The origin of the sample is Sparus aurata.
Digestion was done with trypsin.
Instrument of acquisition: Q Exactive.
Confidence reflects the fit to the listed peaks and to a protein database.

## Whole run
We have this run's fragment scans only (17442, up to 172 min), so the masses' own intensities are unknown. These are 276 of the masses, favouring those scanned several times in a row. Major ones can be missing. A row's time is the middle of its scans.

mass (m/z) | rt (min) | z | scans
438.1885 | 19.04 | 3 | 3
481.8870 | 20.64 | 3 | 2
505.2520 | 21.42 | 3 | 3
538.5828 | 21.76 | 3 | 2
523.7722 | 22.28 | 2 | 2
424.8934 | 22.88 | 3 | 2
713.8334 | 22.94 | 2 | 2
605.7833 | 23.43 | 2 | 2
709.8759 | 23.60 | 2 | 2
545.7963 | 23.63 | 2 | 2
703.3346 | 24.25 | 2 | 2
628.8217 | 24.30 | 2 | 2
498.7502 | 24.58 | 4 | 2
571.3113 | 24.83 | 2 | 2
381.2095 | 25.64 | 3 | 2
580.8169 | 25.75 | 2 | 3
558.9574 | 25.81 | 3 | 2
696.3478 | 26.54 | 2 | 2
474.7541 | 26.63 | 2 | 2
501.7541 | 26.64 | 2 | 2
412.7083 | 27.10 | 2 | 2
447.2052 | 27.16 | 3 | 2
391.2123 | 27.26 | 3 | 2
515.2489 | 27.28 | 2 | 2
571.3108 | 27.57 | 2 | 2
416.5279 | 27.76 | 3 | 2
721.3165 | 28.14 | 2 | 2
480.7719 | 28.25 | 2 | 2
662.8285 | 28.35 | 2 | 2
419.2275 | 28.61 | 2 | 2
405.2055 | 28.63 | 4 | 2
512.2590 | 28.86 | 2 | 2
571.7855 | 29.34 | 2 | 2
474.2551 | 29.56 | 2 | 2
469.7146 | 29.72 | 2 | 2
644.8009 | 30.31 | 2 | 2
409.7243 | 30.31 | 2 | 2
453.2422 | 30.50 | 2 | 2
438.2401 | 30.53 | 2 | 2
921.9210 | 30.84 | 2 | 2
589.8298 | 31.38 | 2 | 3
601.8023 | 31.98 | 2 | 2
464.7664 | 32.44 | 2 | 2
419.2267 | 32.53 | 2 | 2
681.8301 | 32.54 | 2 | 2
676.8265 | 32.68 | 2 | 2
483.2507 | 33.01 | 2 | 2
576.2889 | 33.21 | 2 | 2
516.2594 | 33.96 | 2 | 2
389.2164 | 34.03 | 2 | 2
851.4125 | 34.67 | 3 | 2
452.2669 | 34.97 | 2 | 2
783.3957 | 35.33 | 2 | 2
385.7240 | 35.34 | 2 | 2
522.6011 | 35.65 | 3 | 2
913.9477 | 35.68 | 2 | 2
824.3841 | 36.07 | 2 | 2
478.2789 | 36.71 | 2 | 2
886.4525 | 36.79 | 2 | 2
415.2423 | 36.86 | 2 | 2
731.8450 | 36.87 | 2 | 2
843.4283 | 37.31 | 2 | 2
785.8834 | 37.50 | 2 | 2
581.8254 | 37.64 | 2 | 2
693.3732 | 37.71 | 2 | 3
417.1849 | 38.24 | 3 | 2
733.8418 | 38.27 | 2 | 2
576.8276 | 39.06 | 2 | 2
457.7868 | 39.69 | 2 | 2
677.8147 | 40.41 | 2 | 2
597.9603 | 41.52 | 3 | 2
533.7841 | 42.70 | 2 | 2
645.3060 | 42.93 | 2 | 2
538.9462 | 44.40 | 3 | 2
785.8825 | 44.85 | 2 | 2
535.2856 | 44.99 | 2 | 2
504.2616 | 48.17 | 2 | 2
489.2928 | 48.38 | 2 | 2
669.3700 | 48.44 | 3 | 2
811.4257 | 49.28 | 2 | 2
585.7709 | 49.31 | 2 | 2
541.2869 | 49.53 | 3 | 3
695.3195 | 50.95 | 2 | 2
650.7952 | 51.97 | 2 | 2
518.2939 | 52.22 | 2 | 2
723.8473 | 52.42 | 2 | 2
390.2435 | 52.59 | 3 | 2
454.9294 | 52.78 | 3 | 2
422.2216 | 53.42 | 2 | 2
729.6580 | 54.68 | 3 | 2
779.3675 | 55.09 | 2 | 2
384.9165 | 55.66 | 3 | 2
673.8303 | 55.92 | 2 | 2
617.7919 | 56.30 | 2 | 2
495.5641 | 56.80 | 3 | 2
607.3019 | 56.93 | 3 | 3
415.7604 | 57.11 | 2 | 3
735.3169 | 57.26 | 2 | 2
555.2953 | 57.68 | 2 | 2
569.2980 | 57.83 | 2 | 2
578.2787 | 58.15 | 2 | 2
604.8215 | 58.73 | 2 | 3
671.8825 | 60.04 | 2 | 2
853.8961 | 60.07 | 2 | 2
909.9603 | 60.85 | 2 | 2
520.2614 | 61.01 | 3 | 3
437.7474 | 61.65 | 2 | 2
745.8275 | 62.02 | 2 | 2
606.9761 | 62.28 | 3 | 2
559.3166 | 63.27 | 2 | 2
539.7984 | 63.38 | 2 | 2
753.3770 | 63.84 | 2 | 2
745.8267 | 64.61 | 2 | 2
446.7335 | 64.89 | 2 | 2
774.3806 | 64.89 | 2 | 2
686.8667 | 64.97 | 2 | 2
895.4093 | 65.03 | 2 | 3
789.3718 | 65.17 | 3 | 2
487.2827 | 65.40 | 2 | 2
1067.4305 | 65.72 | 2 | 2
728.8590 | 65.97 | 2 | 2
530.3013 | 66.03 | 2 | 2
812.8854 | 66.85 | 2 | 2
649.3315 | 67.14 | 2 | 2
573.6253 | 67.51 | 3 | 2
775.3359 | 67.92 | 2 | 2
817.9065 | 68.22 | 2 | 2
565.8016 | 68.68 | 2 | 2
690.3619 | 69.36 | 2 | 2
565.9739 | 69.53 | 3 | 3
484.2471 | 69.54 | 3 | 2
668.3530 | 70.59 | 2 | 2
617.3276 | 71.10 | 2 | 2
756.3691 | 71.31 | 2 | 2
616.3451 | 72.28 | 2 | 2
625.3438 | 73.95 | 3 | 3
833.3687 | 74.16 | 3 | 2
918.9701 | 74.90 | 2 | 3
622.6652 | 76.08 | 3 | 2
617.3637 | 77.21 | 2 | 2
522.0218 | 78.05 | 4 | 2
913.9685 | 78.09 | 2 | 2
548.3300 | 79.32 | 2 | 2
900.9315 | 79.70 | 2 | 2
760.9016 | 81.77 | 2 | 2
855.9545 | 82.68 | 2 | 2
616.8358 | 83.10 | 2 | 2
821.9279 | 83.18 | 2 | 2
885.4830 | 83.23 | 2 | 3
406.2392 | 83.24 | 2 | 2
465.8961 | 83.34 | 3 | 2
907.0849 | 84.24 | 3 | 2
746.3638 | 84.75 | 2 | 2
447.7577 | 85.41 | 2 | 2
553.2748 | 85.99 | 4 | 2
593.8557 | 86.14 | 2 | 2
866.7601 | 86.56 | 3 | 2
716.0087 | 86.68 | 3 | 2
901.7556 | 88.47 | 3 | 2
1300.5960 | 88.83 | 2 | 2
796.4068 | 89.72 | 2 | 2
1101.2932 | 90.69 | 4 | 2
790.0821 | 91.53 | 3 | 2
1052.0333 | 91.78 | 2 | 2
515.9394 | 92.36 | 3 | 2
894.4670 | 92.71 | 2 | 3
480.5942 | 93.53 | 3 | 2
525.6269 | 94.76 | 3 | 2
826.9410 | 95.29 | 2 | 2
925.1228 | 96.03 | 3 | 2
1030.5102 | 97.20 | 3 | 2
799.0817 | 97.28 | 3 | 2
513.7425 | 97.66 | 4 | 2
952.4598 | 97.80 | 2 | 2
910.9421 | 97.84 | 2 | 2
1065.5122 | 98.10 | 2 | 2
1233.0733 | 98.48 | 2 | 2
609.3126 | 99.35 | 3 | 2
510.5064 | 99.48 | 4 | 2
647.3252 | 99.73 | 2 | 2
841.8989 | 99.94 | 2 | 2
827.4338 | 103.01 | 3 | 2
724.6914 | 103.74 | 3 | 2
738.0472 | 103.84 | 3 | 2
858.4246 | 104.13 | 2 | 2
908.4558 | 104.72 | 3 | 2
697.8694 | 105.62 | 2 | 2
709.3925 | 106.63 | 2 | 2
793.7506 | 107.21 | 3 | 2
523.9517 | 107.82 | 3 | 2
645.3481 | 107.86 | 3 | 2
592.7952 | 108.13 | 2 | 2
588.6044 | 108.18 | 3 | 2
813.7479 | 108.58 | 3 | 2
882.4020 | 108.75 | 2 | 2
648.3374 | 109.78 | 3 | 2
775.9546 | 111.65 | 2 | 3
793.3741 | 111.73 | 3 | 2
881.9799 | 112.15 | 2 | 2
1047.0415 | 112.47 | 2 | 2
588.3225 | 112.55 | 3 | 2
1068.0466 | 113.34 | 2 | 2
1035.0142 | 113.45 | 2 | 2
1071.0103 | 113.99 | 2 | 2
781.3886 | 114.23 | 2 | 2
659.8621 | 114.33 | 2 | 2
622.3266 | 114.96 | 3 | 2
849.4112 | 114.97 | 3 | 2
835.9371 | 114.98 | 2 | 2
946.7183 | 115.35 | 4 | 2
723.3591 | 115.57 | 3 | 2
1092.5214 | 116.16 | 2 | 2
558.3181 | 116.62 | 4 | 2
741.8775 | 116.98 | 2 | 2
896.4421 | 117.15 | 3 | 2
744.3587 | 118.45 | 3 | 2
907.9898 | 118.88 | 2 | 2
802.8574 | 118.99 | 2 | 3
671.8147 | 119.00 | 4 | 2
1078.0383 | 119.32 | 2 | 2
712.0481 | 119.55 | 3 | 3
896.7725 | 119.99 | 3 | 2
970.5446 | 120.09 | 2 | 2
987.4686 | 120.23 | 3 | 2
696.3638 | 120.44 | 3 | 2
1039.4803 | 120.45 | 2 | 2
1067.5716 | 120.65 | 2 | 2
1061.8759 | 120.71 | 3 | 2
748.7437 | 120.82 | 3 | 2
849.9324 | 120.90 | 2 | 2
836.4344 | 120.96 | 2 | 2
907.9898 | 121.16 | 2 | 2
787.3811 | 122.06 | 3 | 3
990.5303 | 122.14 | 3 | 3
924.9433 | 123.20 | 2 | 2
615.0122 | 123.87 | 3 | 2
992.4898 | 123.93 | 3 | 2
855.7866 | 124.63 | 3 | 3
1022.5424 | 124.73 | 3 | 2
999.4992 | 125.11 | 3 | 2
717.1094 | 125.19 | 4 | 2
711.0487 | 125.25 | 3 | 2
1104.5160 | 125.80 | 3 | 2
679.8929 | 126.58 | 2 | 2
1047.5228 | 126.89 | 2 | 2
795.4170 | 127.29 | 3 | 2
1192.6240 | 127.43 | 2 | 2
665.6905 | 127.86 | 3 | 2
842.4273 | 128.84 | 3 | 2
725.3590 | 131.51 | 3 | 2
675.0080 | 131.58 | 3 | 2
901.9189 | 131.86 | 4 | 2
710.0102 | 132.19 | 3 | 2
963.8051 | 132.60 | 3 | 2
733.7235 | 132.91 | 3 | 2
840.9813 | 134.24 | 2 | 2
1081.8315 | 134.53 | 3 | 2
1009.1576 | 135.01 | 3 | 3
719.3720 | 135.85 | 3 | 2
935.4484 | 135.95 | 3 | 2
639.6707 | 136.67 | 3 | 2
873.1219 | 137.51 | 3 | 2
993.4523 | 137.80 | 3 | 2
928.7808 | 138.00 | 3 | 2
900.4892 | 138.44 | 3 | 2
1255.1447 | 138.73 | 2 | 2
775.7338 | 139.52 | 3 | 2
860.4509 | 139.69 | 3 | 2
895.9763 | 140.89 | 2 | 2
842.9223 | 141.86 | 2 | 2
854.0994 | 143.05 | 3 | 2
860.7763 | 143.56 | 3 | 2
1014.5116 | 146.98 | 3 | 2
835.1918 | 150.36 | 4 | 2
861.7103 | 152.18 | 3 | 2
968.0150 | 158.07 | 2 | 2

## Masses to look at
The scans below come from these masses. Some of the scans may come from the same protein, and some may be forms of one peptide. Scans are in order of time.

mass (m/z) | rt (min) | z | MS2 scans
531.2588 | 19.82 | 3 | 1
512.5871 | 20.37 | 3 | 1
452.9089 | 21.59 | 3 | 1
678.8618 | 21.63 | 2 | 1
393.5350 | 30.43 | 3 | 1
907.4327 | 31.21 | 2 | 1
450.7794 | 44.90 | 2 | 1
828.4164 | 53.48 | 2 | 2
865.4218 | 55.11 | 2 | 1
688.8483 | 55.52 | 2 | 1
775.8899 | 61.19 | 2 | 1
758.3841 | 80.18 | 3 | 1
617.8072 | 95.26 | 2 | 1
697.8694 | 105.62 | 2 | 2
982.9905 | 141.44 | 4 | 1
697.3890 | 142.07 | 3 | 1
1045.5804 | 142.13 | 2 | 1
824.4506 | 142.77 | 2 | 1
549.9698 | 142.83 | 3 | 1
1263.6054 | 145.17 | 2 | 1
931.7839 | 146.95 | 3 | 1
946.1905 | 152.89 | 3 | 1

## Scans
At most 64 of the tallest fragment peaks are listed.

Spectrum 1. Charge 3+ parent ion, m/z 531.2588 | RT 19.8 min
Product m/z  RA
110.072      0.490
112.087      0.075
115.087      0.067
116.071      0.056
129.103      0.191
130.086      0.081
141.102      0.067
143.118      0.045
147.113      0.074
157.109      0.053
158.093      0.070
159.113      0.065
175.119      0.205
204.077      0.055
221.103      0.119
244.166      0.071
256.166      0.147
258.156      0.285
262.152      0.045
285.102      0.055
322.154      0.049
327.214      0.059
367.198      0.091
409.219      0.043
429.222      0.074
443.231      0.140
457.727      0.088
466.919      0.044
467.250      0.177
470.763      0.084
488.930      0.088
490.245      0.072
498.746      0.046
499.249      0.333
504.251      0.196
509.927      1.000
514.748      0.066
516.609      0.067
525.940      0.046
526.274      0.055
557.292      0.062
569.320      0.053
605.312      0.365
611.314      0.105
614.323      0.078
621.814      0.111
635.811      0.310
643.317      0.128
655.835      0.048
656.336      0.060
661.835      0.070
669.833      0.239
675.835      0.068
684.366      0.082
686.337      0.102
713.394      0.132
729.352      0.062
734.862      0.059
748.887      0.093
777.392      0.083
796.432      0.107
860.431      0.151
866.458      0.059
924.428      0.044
Labelled peaks: 509.927 = parent-CH4SO+++, 635.811 = b11++, 258.156 = y2-CH4SO, 175.119 = y1, 643.317 = b6, 457.727 = b8++, 614.323 = y5-CH4SO, 112.087 = imm(R-NH3), 429.222 = b4, 158.093 = b3++, 514.748 = b9++, 729.352 = y6-CH4SO, 157.109 = y1-H2O, 322.154 = y2
Interpretation: RGTNVDRDNLEM[+15.9949]R
Certainty: fairly high, 90%

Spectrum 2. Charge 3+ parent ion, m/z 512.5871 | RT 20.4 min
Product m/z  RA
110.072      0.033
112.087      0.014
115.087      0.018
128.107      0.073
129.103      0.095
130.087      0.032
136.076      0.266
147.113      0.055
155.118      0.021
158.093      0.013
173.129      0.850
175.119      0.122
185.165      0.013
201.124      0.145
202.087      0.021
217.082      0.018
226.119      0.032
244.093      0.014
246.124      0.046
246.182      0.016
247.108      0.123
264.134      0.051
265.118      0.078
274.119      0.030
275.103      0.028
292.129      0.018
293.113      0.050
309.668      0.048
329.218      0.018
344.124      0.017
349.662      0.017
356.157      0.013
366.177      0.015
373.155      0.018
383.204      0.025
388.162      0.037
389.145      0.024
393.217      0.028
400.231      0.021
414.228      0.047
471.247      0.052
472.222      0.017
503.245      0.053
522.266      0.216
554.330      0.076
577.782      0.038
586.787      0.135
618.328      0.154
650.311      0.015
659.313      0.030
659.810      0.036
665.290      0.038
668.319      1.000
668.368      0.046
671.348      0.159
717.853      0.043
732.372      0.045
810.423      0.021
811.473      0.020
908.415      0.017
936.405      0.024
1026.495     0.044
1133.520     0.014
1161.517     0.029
Labelled peaks: 668.319 = y11++, 173.129 = a2, 136.076 = imm(Y), 522.266 = y9++, 671.348 = y6, 201.124 = b2, 586.787 = y10++, 175.119 = y1, 265.118 = internal YE-CO, 293.113 = internal YE, 414.228 = y7++, 1026.495 = y9-NH3, 717.853 = y12++, 577.782 = y10-H2O++, 659.810 = y11-NH3++, 226.119 = internal PQ, 659.313 = y11-H2O++, 275.103 = internal YE-H2O, 383.204 = y3-NH3, 400.231 = y3, 810.423 = y7-NH3, 217.082 = internal ES, 112.087 = imm(R-NH3), 158.093 = y1-NH3
Interpretation: TVYESERPSSPQR
Certainty: high, 99%

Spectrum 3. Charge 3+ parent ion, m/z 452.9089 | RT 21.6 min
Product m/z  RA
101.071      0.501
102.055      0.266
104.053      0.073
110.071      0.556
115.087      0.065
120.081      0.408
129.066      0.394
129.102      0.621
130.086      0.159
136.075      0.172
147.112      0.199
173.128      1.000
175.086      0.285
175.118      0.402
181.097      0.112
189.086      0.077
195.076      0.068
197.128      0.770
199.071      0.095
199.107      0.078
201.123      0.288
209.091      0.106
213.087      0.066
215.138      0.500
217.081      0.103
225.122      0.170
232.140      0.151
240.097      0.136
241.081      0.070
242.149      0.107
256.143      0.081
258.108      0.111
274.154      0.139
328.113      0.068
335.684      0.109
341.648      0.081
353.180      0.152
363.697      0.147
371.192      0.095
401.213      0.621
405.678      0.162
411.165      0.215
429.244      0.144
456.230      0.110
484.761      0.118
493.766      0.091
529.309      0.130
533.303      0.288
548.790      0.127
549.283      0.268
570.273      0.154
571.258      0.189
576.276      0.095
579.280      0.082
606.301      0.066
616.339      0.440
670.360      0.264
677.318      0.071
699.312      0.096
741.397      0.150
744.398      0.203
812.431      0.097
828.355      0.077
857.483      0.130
Labelled peaks: 401.213 = y3, 101.071 = imm(Q), 215.138 = a2, 616.339 = y5, 175.118 = y1, 549.283 = y9-NH3++, 102.055 = a1, 744.398 = y6, 225.122 = b2-H2O, 353.180 = b3-H2O, 363.697 = y6-H2O++, 429.244 = y7++, 529.309 = y4, 857.483 = y7, 548.790 = y9-H2O++, 484.761 = y8-H2O++, 371.192 = b3, 493.766 = y8++
Interpretation: EIQELQSKPER
Certainty: high, 98%
Probably mixed in: TIEAEAAHGTVTR [z=3] - 533.303 = y5, 670.360 = y6, 741.397 = y7, 812.431 = y8

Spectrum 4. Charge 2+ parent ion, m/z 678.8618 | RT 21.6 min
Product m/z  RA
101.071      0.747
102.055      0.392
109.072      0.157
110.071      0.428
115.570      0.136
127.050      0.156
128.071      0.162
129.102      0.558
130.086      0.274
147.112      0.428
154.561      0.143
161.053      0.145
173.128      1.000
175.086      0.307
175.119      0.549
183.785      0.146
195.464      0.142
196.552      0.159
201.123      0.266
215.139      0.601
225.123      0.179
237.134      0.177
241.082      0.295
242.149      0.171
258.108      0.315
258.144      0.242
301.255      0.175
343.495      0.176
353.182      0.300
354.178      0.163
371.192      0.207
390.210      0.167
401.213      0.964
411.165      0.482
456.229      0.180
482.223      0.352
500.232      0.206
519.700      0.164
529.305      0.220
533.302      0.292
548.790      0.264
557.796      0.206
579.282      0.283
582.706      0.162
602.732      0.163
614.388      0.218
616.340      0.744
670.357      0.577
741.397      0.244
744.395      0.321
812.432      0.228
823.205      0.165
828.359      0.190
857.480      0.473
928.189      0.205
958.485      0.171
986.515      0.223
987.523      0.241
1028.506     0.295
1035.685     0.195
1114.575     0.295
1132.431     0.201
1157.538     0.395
Same neutral mass as scan 3, in a different charge state and at about the same time. Recurring here: scan 3's b3, y1, y3, y4, y5, y6 and y7.
Labelled peaks: 401.213 = y3, 101.071 = imm(Q), 616.340 = y5, 215.139 = a2, 175.119 = y1, 857.480 = y7, 102.055 = a1, 482.223 = b4-H2O, 744.395 = y6, 353.182 = b3-H2O, 1114.575 = y9, 548.790 = y9-H2O++, 987.523 = y8 isotope, 986.515 = y8, 529.305 = y4, 371.192 = b3, 500.232 = b4, 557.796 = y9++, 225.123 = b2-H2O
Interpretation: EIQELQSKPER
Certainty: high, 99%
Probably mixed in: TVESEAAHGTVTR [z=2] - 201.123 = b2, 533.302 = y5, 670.357 = y6, 741.397 = y7, 812.432 = y8, 1028.506 = y10

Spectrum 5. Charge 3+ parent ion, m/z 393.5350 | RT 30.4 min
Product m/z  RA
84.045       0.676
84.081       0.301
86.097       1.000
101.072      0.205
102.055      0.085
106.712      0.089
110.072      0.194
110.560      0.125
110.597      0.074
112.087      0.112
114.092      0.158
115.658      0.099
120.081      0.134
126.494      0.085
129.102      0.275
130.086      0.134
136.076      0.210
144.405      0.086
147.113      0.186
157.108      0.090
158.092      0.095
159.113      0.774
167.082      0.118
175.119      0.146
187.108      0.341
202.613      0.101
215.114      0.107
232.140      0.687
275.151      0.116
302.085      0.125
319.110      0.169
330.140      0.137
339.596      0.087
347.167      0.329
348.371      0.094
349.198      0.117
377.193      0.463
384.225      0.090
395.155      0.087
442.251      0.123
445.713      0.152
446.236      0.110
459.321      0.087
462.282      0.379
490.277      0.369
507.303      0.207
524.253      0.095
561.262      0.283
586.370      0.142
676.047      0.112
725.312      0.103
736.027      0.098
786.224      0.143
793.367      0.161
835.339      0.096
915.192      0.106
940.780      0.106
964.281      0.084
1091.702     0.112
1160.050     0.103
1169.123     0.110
Labelled peaks: 86.097 = imm(L/I), 232.140 = y2, 84.045 = imm(Q-NH3), 377.193 = b3, 462.282 = a4, 490.277 = b4, 347.167 = y3, 561.262 = y5, 136.076 = imm(Y), 101.072 = imm(Q), 175.119 = y1, 330.140 = y3-NH3, 349.198 = a3, 112.087 = imm(R-NH3), 446.236 = y4, 215.114 = y2-NH3, 158.092 = y1-NH3, 157.108 = y1-H2O
Interpretation: RYGIQDVDGR
Certainty: high, 99%

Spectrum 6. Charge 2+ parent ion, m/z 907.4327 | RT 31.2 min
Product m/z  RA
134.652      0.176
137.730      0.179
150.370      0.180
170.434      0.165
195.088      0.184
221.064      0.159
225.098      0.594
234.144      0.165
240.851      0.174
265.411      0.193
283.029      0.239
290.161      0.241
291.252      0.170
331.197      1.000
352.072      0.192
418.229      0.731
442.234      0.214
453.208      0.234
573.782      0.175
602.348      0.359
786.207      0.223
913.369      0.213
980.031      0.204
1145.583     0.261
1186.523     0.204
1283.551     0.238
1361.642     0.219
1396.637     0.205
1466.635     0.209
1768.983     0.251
Labelled peaks: 331.197 = y3, 418.229 = y4, 225.098 = b2, 602.348 = y6, 1145.583 = y12, 1283.551 = b13, 453.208 = b4, 1361.642 = y14, 1466.635 = b15-NH3, 1396.637 = b14, 234.144 = y2
Interpretation: HSLDTN[+0.9840]NEGGSVAISPSK
Certainty: medium, 80%
Other possibilities: HSLDTNN[+0.9840]EGGSVAISPSK (very low, 5%)
Too few site-determining ions to place the modification firmly.

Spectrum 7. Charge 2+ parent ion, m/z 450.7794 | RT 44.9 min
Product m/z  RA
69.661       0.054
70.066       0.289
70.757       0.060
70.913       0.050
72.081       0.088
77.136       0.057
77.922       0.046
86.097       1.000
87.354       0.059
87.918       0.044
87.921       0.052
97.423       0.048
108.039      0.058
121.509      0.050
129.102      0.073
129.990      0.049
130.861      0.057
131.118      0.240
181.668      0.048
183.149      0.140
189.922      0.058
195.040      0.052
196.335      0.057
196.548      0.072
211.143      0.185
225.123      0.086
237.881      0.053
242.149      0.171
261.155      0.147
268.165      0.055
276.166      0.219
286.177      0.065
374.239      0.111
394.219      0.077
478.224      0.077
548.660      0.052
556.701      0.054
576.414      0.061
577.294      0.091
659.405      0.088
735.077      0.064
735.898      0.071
Labelled peaks: 86.097 = imm(L/I), 242.149 = b2, 261.155 = y2, 374.239 = y3, 72.081 = imm(V), 659.405 = y6, 225.123 = b2-NH3, 129.102 = y1-H2O, 286.177 = internal VSV, 268.165 = internal VSV-H2O
Interpretation: IQVSVLNK
Certainty: fairly high, 85%
Other possibilities: none of these (very low, 15%)

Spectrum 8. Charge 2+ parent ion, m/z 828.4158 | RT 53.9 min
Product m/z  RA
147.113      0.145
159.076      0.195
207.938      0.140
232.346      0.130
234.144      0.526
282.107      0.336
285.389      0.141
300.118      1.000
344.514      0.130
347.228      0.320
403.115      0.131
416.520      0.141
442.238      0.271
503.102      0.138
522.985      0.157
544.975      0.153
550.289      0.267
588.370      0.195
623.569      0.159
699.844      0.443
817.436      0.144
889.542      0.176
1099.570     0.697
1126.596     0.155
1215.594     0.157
Labelled peaks: 300.118 = internal PSD, 1099.570 = y11, 234.144 = y2, 699.844 = y14++, 282.107 = internal PSD-H2O, 347.228 = y3, 550.289 = y11++, 588.370 = y6, 159.076 = b2, 147.113 = y1, 817.436 = y8
Interpretation: TGVPSDPANNN[+0.9840]GALISK
Certainty: fairly high, 90%
Other possibilities: TGVPSDPANN[+0.9840]NGALISK (very low, 5%)
Too few site-determining ions to place the modification firmly.

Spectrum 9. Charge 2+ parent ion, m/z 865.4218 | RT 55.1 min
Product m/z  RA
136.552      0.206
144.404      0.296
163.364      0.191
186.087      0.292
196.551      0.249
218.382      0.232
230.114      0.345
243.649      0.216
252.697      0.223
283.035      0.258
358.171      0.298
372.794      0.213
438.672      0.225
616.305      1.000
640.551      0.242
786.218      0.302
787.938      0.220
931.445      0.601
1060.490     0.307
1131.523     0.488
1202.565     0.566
Labelled peaks: 616.305 = y5, 931.445 = y8, 1202.565 = y11, 1131.523 = y10, 230.114 = internal TQ, 1060.490 = y9, 186.087 = b2
Interpretation: ANLTQAAESEVPSQER
Certainty: fairly high, 90%

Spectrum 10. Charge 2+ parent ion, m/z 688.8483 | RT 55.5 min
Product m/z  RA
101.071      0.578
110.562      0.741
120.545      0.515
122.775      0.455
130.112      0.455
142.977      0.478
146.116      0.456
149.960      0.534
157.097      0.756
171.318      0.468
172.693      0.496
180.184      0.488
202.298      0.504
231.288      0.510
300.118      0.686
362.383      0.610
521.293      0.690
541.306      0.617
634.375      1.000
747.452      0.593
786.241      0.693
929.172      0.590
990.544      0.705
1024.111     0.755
Labelled peaks: 634.375 = y6, 157.097 = a2, 990.544 = y9, 521.293 = y5, 300.118 = b3, 747.452 = y7, 101.071 = imm(Q)
Interpretation: SPDSDQILSVSTK
Certainty: fairly high, 90%

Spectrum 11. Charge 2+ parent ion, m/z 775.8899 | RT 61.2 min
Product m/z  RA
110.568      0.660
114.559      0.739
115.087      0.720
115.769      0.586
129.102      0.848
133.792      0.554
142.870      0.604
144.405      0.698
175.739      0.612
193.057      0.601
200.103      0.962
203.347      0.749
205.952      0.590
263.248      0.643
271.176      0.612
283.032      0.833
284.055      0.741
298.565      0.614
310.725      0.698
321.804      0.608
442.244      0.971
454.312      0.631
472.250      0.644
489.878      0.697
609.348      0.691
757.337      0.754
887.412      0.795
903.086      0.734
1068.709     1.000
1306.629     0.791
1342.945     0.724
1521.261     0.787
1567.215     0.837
Labelled peaks: -
Interpretation: no peptide assigned

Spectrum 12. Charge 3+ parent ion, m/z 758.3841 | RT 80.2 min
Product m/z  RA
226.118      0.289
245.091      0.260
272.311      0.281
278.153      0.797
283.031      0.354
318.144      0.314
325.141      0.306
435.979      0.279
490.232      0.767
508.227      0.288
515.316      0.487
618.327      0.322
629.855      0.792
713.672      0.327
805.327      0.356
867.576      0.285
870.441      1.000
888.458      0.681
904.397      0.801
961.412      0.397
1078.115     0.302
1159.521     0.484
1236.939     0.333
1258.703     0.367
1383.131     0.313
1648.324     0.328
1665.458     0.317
Labelled peaks: 870.441 = y8-H2O, 904.397 = b8, 278.153 = y2, 490.232 = y4, 888.458 = y8, 1159.521 = b11, 961.412 = b9, 805.327 = b7, 618.327 = y5
Interpretation: GYEHGNFVGPTIIGNVKPDMK
Certainty: fairly high, 90%

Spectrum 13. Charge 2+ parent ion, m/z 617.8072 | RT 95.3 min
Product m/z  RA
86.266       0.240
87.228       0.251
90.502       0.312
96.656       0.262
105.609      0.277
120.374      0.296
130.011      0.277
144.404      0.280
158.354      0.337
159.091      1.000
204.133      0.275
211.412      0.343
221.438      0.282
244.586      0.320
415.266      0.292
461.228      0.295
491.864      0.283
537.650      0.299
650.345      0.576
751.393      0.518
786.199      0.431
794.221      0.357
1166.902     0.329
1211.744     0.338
Labelled peaks: 159.091 = imm(W), 650.345 = y6, 751.393 = y7
Interpretation: [-17.0265]-QSVWTSTISSR
Certainty: low, 60%
Other possibilities: none of these (low, 40%)

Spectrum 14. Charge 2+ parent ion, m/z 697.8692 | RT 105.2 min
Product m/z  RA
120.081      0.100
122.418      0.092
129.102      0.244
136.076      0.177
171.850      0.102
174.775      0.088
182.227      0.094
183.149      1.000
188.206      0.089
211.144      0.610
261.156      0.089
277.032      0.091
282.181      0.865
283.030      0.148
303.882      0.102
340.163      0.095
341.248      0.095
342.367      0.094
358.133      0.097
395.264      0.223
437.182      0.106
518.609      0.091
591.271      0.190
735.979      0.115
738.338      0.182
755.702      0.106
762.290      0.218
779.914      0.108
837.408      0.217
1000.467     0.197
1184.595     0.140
Labelled peaks: 183.149 = a2, 282.181 = b3, 211.144 = b2, 129.102 = y1-H2O, 395.264 = b4, 837.408 = y7, 1000.467 = y8, 591.271 = y5, 738.338 = y6, 136.076 = imm(Y), 1184.595 = y10, 120.081 = imm(F), 358.133 = internal QDN, 261.156 = y2
Interpretation: PLALYVFSQDNK
Certainty: high, 99%

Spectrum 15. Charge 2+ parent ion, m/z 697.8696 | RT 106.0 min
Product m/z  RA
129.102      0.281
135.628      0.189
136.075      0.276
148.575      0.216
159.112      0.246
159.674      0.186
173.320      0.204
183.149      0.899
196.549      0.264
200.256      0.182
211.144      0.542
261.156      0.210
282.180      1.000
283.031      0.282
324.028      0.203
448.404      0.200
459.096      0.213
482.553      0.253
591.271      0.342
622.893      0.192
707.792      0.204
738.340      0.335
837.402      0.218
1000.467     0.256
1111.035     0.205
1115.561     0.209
The same precursor as scan 14. Recurring here: that scan's b2, b3, y2, y5, y6, y7 and y8.
Labelled peaks: 282.180 = b3, 183.149 = a2, 211.144 = b2, 591.271 = y5, 738.340 = y6, 129.102 = y1-H2O, 136.075 = imm(Y), 1000.467 = y8, 837.402 = y7, 261.156 = y2
Interpretation: PLALYVFSQDNK
Certainty: high, 99%

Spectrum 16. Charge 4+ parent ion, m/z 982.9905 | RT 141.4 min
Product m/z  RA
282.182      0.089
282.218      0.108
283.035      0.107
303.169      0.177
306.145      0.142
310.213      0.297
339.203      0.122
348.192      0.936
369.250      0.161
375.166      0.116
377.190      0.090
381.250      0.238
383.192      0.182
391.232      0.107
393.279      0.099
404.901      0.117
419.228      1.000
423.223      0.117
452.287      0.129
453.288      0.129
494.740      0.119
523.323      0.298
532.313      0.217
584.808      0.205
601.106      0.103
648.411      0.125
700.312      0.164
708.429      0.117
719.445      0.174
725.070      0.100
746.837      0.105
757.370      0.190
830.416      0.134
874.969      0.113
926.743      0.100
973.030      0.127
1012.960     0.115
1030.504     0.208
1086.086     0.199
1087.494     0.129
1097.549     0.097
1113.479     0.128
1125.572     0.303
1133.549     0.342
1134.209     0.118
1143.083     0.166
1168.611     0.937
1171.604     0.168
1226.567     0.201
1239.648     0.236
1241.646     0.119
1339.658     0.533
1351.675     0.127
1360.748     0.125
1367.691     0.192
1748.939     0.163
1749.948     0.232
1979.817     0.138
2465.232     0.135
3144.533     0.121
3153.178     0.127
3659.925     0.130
Labelled peaks: 419.228 = b4, 1168.611 = y9, 348.192 = b3, 381.250 = internal IPGL, 1239.648 = y10, 532.313 = b5, 584.808 = y9++, 383.192 = internal PGLD, 1143.083 = y19++, 830.416 = y6, 339.203 = internal PIQ, 375.166 = internal PYN, 391.232 = a4, 282.182 = internal AIP
Interpretation: ALYAIPGLDYVSHEDILPYNSTEQAPIQHELFER
Certainty: low, 60%
Other possibilities: none of these (low, 40%)

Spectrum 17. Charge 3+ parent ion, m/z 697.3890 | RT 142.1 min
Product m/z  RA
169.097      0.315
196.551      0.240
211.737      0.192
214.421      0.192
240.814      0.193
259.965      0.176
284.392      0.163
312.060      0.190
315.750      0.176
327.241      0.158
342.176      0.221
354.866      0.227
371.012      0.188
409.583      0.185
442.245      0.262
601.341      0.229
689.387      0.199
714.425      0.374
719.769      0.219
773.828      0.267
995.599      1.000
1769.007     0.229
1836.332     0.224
Labelled peaks: 995.599 = y9, 714.425 = y6, 601.341 = y5
Interpretation: QAIQQNPAMLPALLQQLGR
Certainty: low, 60%
Other possibilities: none of these (low, 40%)

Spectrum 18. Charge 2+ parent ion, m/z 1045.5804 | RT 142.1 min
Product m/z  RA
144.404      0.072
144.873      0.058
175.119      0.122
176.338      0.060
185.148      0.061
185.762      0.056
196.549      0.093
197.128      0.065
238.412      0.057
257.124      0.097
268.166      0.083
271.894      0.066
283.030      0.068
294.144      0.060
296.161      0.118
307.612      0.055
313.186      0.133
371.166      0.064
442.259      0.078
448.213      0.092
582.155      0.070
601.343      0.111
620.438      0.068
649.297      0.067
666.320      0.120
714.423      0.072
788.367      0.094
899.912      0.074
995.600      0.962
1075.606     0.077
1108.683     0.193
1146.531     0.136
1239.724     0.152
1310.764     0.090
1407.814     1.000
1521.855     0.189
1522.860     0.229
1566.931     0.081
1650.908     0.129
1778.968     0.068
Labelled peaks: 1407.814 = y13, 995.600 = y9, 1522.860 = y14 isotope, 1108.683 = y10, 1521.855 = y14, 1239.724 = y11, 313.186 = b3, 175.119 = y1, 666.320 = b6-NH3, 296.161 = b3-NH3, 601.343 = y5, 257.124 = internal QQ, 1310.764 = y12, 714.423 = y6, 371.166 = internal QQN
Interpretation: QAIQQNPAMLPALLQQLGR
Certainty: high, 99%

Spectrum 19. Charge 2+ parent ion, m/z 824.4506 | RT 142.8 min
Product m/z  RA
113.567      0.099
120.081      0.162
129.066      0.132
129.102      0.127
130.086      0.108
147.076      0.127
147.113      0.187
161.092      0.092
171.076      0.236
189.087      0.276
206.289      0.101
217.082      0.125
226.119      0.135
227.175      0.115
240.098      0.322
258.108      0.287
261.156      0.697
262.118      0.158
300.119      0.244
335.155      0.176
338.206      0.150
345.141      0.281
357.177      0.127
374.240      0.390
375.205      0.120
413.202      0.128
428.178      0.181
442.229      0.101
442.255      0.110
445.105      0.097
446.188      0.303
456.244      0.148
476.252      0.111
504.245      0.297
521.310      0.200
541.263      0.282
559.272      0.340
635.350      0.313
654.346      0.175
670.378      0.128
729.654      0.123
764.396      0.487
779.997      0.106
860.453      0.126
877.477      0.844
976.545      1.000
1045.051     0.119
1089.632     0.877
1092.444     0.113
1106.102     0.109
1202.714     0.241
Labelled peaks: 976.545 = y9, 1089.632 = y10, 877.477 = y8, 261.156 = y3, 764.396 = y7, 374.240 = y4, 559.272 = b5, 240.098 = internal EQ-H2O, 635.350 = y6, 446.188 = b4, 504.245 = internal LENF, 258.108 = internal EQ, 541.263 = b5-H2O, 345.141 = internal SEQ, 189.087 = b2, 300.119 = b3-H2O, 1202.714 = y11, 171.076 = b2-H2O, 521.310 = y5, 147.113 = y1, 428.178 = b4-H2O, 654.346 = b6-H2O, 120.081 = imm(F), 262.118 = internal NF, 456.244 = internal VLEN, 357.177 = internal LEN, 129.102 = y1-H2O, 860.453 = y8-NH3, 217.082 = internal SE, 375.205 = internal NFI, 227.175 = internal LL, 130.086 = y1-NH3, 161.092 = a2
Interpretation: TSEQLLVLENFIGGK
Certainty: high, 99%

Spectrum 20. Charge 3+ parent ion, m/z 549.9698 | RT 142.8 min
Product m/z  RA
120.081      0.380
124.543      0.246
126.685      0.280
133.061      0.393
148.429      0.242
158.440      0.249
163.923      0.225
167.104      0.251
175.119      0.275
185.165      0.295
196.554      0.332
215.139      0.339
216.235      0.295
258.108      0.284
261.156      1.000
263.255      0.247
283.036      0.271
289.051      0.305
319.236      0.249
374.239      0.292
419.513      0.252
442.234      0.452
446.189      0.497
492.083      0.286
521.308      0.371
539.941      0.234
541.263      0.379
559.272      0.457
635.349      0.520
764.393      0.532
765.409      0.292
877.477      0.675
Same neutral mass as scan 19, at another charge and at about the same time. The peaks in common include scan 19's b4, b5, y3, y4, y5, y6, y7 and y8.
Labelled peaks: 261.156 = y3, 877.477 = y8, 764.393 = y7, 635.349 = y6, 446.189 = b4, 559.272 = b5, 120.081 = imm(F), 541.263 = b5-H2O, 521.308 = y5, 765.409 = y14-NH3++, 374.239 = y4, 258.108 = internal EQ
Interpretation: TSEQLLVLENFIGGK
Certainty: high, 99%

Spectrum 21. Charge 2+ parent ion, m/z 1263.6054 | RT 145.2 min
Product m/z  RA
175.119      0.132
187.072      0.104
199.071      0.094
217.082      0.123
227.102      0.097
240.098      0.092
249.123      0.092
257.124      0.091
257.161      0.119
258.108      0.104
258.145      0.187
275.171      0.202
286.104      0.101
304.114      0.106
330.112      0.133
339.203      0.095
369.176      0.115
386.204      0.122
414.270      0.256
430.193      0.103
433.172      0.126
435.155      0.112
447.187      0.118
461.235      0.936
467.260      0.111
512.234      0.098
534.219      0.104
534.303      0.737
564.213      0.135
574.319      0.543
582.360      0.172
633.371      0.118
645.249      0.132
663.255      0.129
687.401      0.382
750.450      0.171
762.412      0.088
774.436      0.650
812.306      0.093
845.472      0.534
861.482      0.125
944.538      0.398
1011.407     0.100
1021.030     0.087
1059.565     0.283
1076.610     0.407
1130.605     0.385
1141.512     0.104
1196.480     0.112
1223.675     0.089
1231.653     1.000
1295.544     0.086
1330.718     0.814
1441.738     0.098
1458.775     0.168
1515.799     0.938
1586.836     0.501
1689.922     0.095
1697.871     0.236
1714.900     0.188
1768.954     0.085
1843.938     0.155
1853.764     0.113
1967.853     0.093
Labelled peaks: 1231.653 = y12, 1515.799 = y15, 461.235 = y4, 1330.718 = y13, 774.436 = y7, 574.319 = y5, 845.472 = y8, 1586.836 = y16, 944.538 = y9, 1130.605 = y11, 687.401 = y6, 1059.565 = y10, 1697.871 = y17-NH3, 275.171 = y2, 1714.900 = y17, 258.145 = y2-NH3, 1458.775 = y14, 1843.938 = y18, 564.213 = b5-H2O, 330.112 = b3-H2O, 217.082 = internal SE, 386.204 = y3-H2O, 257.161 = y2-H2O, 1196.480 = b11, 435.155 = b4, 304.114 = internal SES, 187.072 = internal AD, 258.108 = internal EQ, 430.193 = internal TEQA, 286.104 = internal SES-H2O, 1011.407 = b9, 199.071 = internal SE-H2O, 812.306 = b7, 240.098 = internal EQ-H2O, 249.123 = internal FT, 257.124 = internal QAG, 1295.544 = b12
Interpretation: MSESFTEQAGQVTADVASLLGEQK
Certainty: high, 99%

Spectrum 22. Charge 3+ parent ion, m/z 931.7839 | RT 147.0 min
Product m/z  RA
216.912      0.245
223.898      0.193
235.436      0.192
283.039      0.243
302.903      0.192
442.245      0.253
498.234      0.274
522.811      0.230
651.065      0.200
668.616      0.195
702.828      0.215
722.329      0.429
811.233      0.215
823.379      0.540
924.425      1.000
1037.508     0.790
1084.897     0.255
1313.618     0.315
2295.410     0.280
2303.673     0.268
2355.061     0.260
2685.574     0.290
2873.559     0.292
Labelled peaks: 924.425 = y8, 1037.508 = y9, 823.379 = y7, 722.329 = y6, 1313.618 = b12
Interpretation: LGFSQFYLQGGDWGSLITTNMAQMK
Certainty: low, 60%
Other possibilities: none of these (low, 40%)

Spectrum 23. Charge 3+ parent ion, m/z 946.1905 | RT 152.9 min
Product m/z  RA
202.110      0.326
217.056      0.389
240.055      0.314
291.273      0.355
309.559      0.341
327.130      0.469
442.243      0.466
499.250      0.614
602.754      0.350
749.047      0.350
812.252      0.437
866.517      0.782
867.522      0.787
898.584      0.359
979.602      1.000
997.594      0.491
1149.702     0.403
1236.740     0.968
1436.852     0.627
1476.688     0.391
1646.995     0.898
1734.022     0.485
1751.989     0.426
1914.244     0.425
Labelled peaks: 979.602 = y9, 1236.740 = y12, 1646.995 = y16, 867.522 = y17++, 866.517 = y8, 1436.852 = y14, 499.250 = internal PSSNL, 997.594 = y19++, 1734.022 = y17, 327.130 = b3-H2O, 1149.702 = y11
Interpretation: ESQPSSNLLFSPISISGILSHLLLGAR
Certainty: fairly high, 90%

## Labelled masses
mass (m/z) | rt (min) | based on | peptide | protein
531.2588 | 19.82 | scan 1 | RGTNVDRDNLEM[+15.9949]R | CASP6
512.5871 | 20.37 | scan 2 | TVYESERPSSPQR | DBNL
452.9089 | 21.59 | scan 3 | EIQELQSKPER | AFDN
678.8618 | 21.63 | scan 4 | EIQELQSKPER | AFDN
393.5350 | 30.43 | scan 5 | RYGIQDVDGR | DHRS1
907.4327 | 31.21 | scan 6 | HSLDTN[+0.9840]NEGGSVAISPSK (site uncertain) | pancreatic elastase II (A0A671X997)
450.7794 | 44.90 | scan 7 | IQVSVLNK | Epoxide hydrolase 1 (A0A671YVR0)
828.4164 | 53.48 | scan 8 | TGVPSDPANNN[+0.9840]GALISK (site uncertain) | ALDH8A1
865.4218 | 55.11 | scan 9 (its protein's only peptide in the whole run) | ANLTQAAESEVPSQER | RELCH (rests on one peptide)
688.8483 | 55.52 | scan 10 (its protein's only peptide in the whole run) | SPDSDQILSVSTK | c8g (rests on one peptide)
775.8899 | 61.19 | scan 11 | not assigned | -
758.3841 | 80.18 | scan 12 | GYEHGNFVGPTIIGNVKPDMK | ALDH6A1
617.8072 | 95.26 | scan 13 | [-17.0265]-QSVWTSTISSR (uncertain) | QDPR, if the peptide is right
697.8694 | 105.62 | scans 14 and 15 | PLALYVFSQDNK | aldh3a2b
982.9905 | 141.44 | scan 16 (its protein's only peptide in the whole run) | ALYAIPGLDYVSHEDILPYNSTEQAPIQHELFER (uncertain) | POLDIP2, if the peptide is right (rests on one peptide)
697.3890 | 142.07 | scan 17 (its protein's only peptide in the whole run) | QAIQQNPAMLPALLQQLGR (uncertain) | RAD23A, if the peptide is right (rests on one peptide)
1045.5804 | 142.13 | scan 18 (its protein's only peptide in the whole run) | QAIQQNPAMLPALLQQLGR | RAD23A (rests on one peptide)
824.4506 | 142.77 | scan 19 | TSEQLLVLENFIGGK | ALDH8A1
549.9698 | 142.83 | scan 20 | TSEQLLVLENFIGGK | ALDH8A1
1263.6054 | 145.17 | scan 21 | MSESFTEQAGQVTADVASLLGEQK | QDPR
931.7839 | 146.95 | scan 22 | LGFSQFYLQGGDWGSLITTNMAQMK (uncertain) | Epoxide hydrolase 1 (A0A671YVR0), if the peptide is right
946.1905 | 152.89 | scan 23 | ESQPSSNLLFSPISISGILSHLLLGAR | serping1

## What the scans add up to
- Scans 8, 19 and 20: 2 peptides of 2-aminomuconic semialdehyde dehydrogenase (ALDH8A1, A0A671W9X5). These scans cover residues 4-18 and 317-333 of its 488 residues.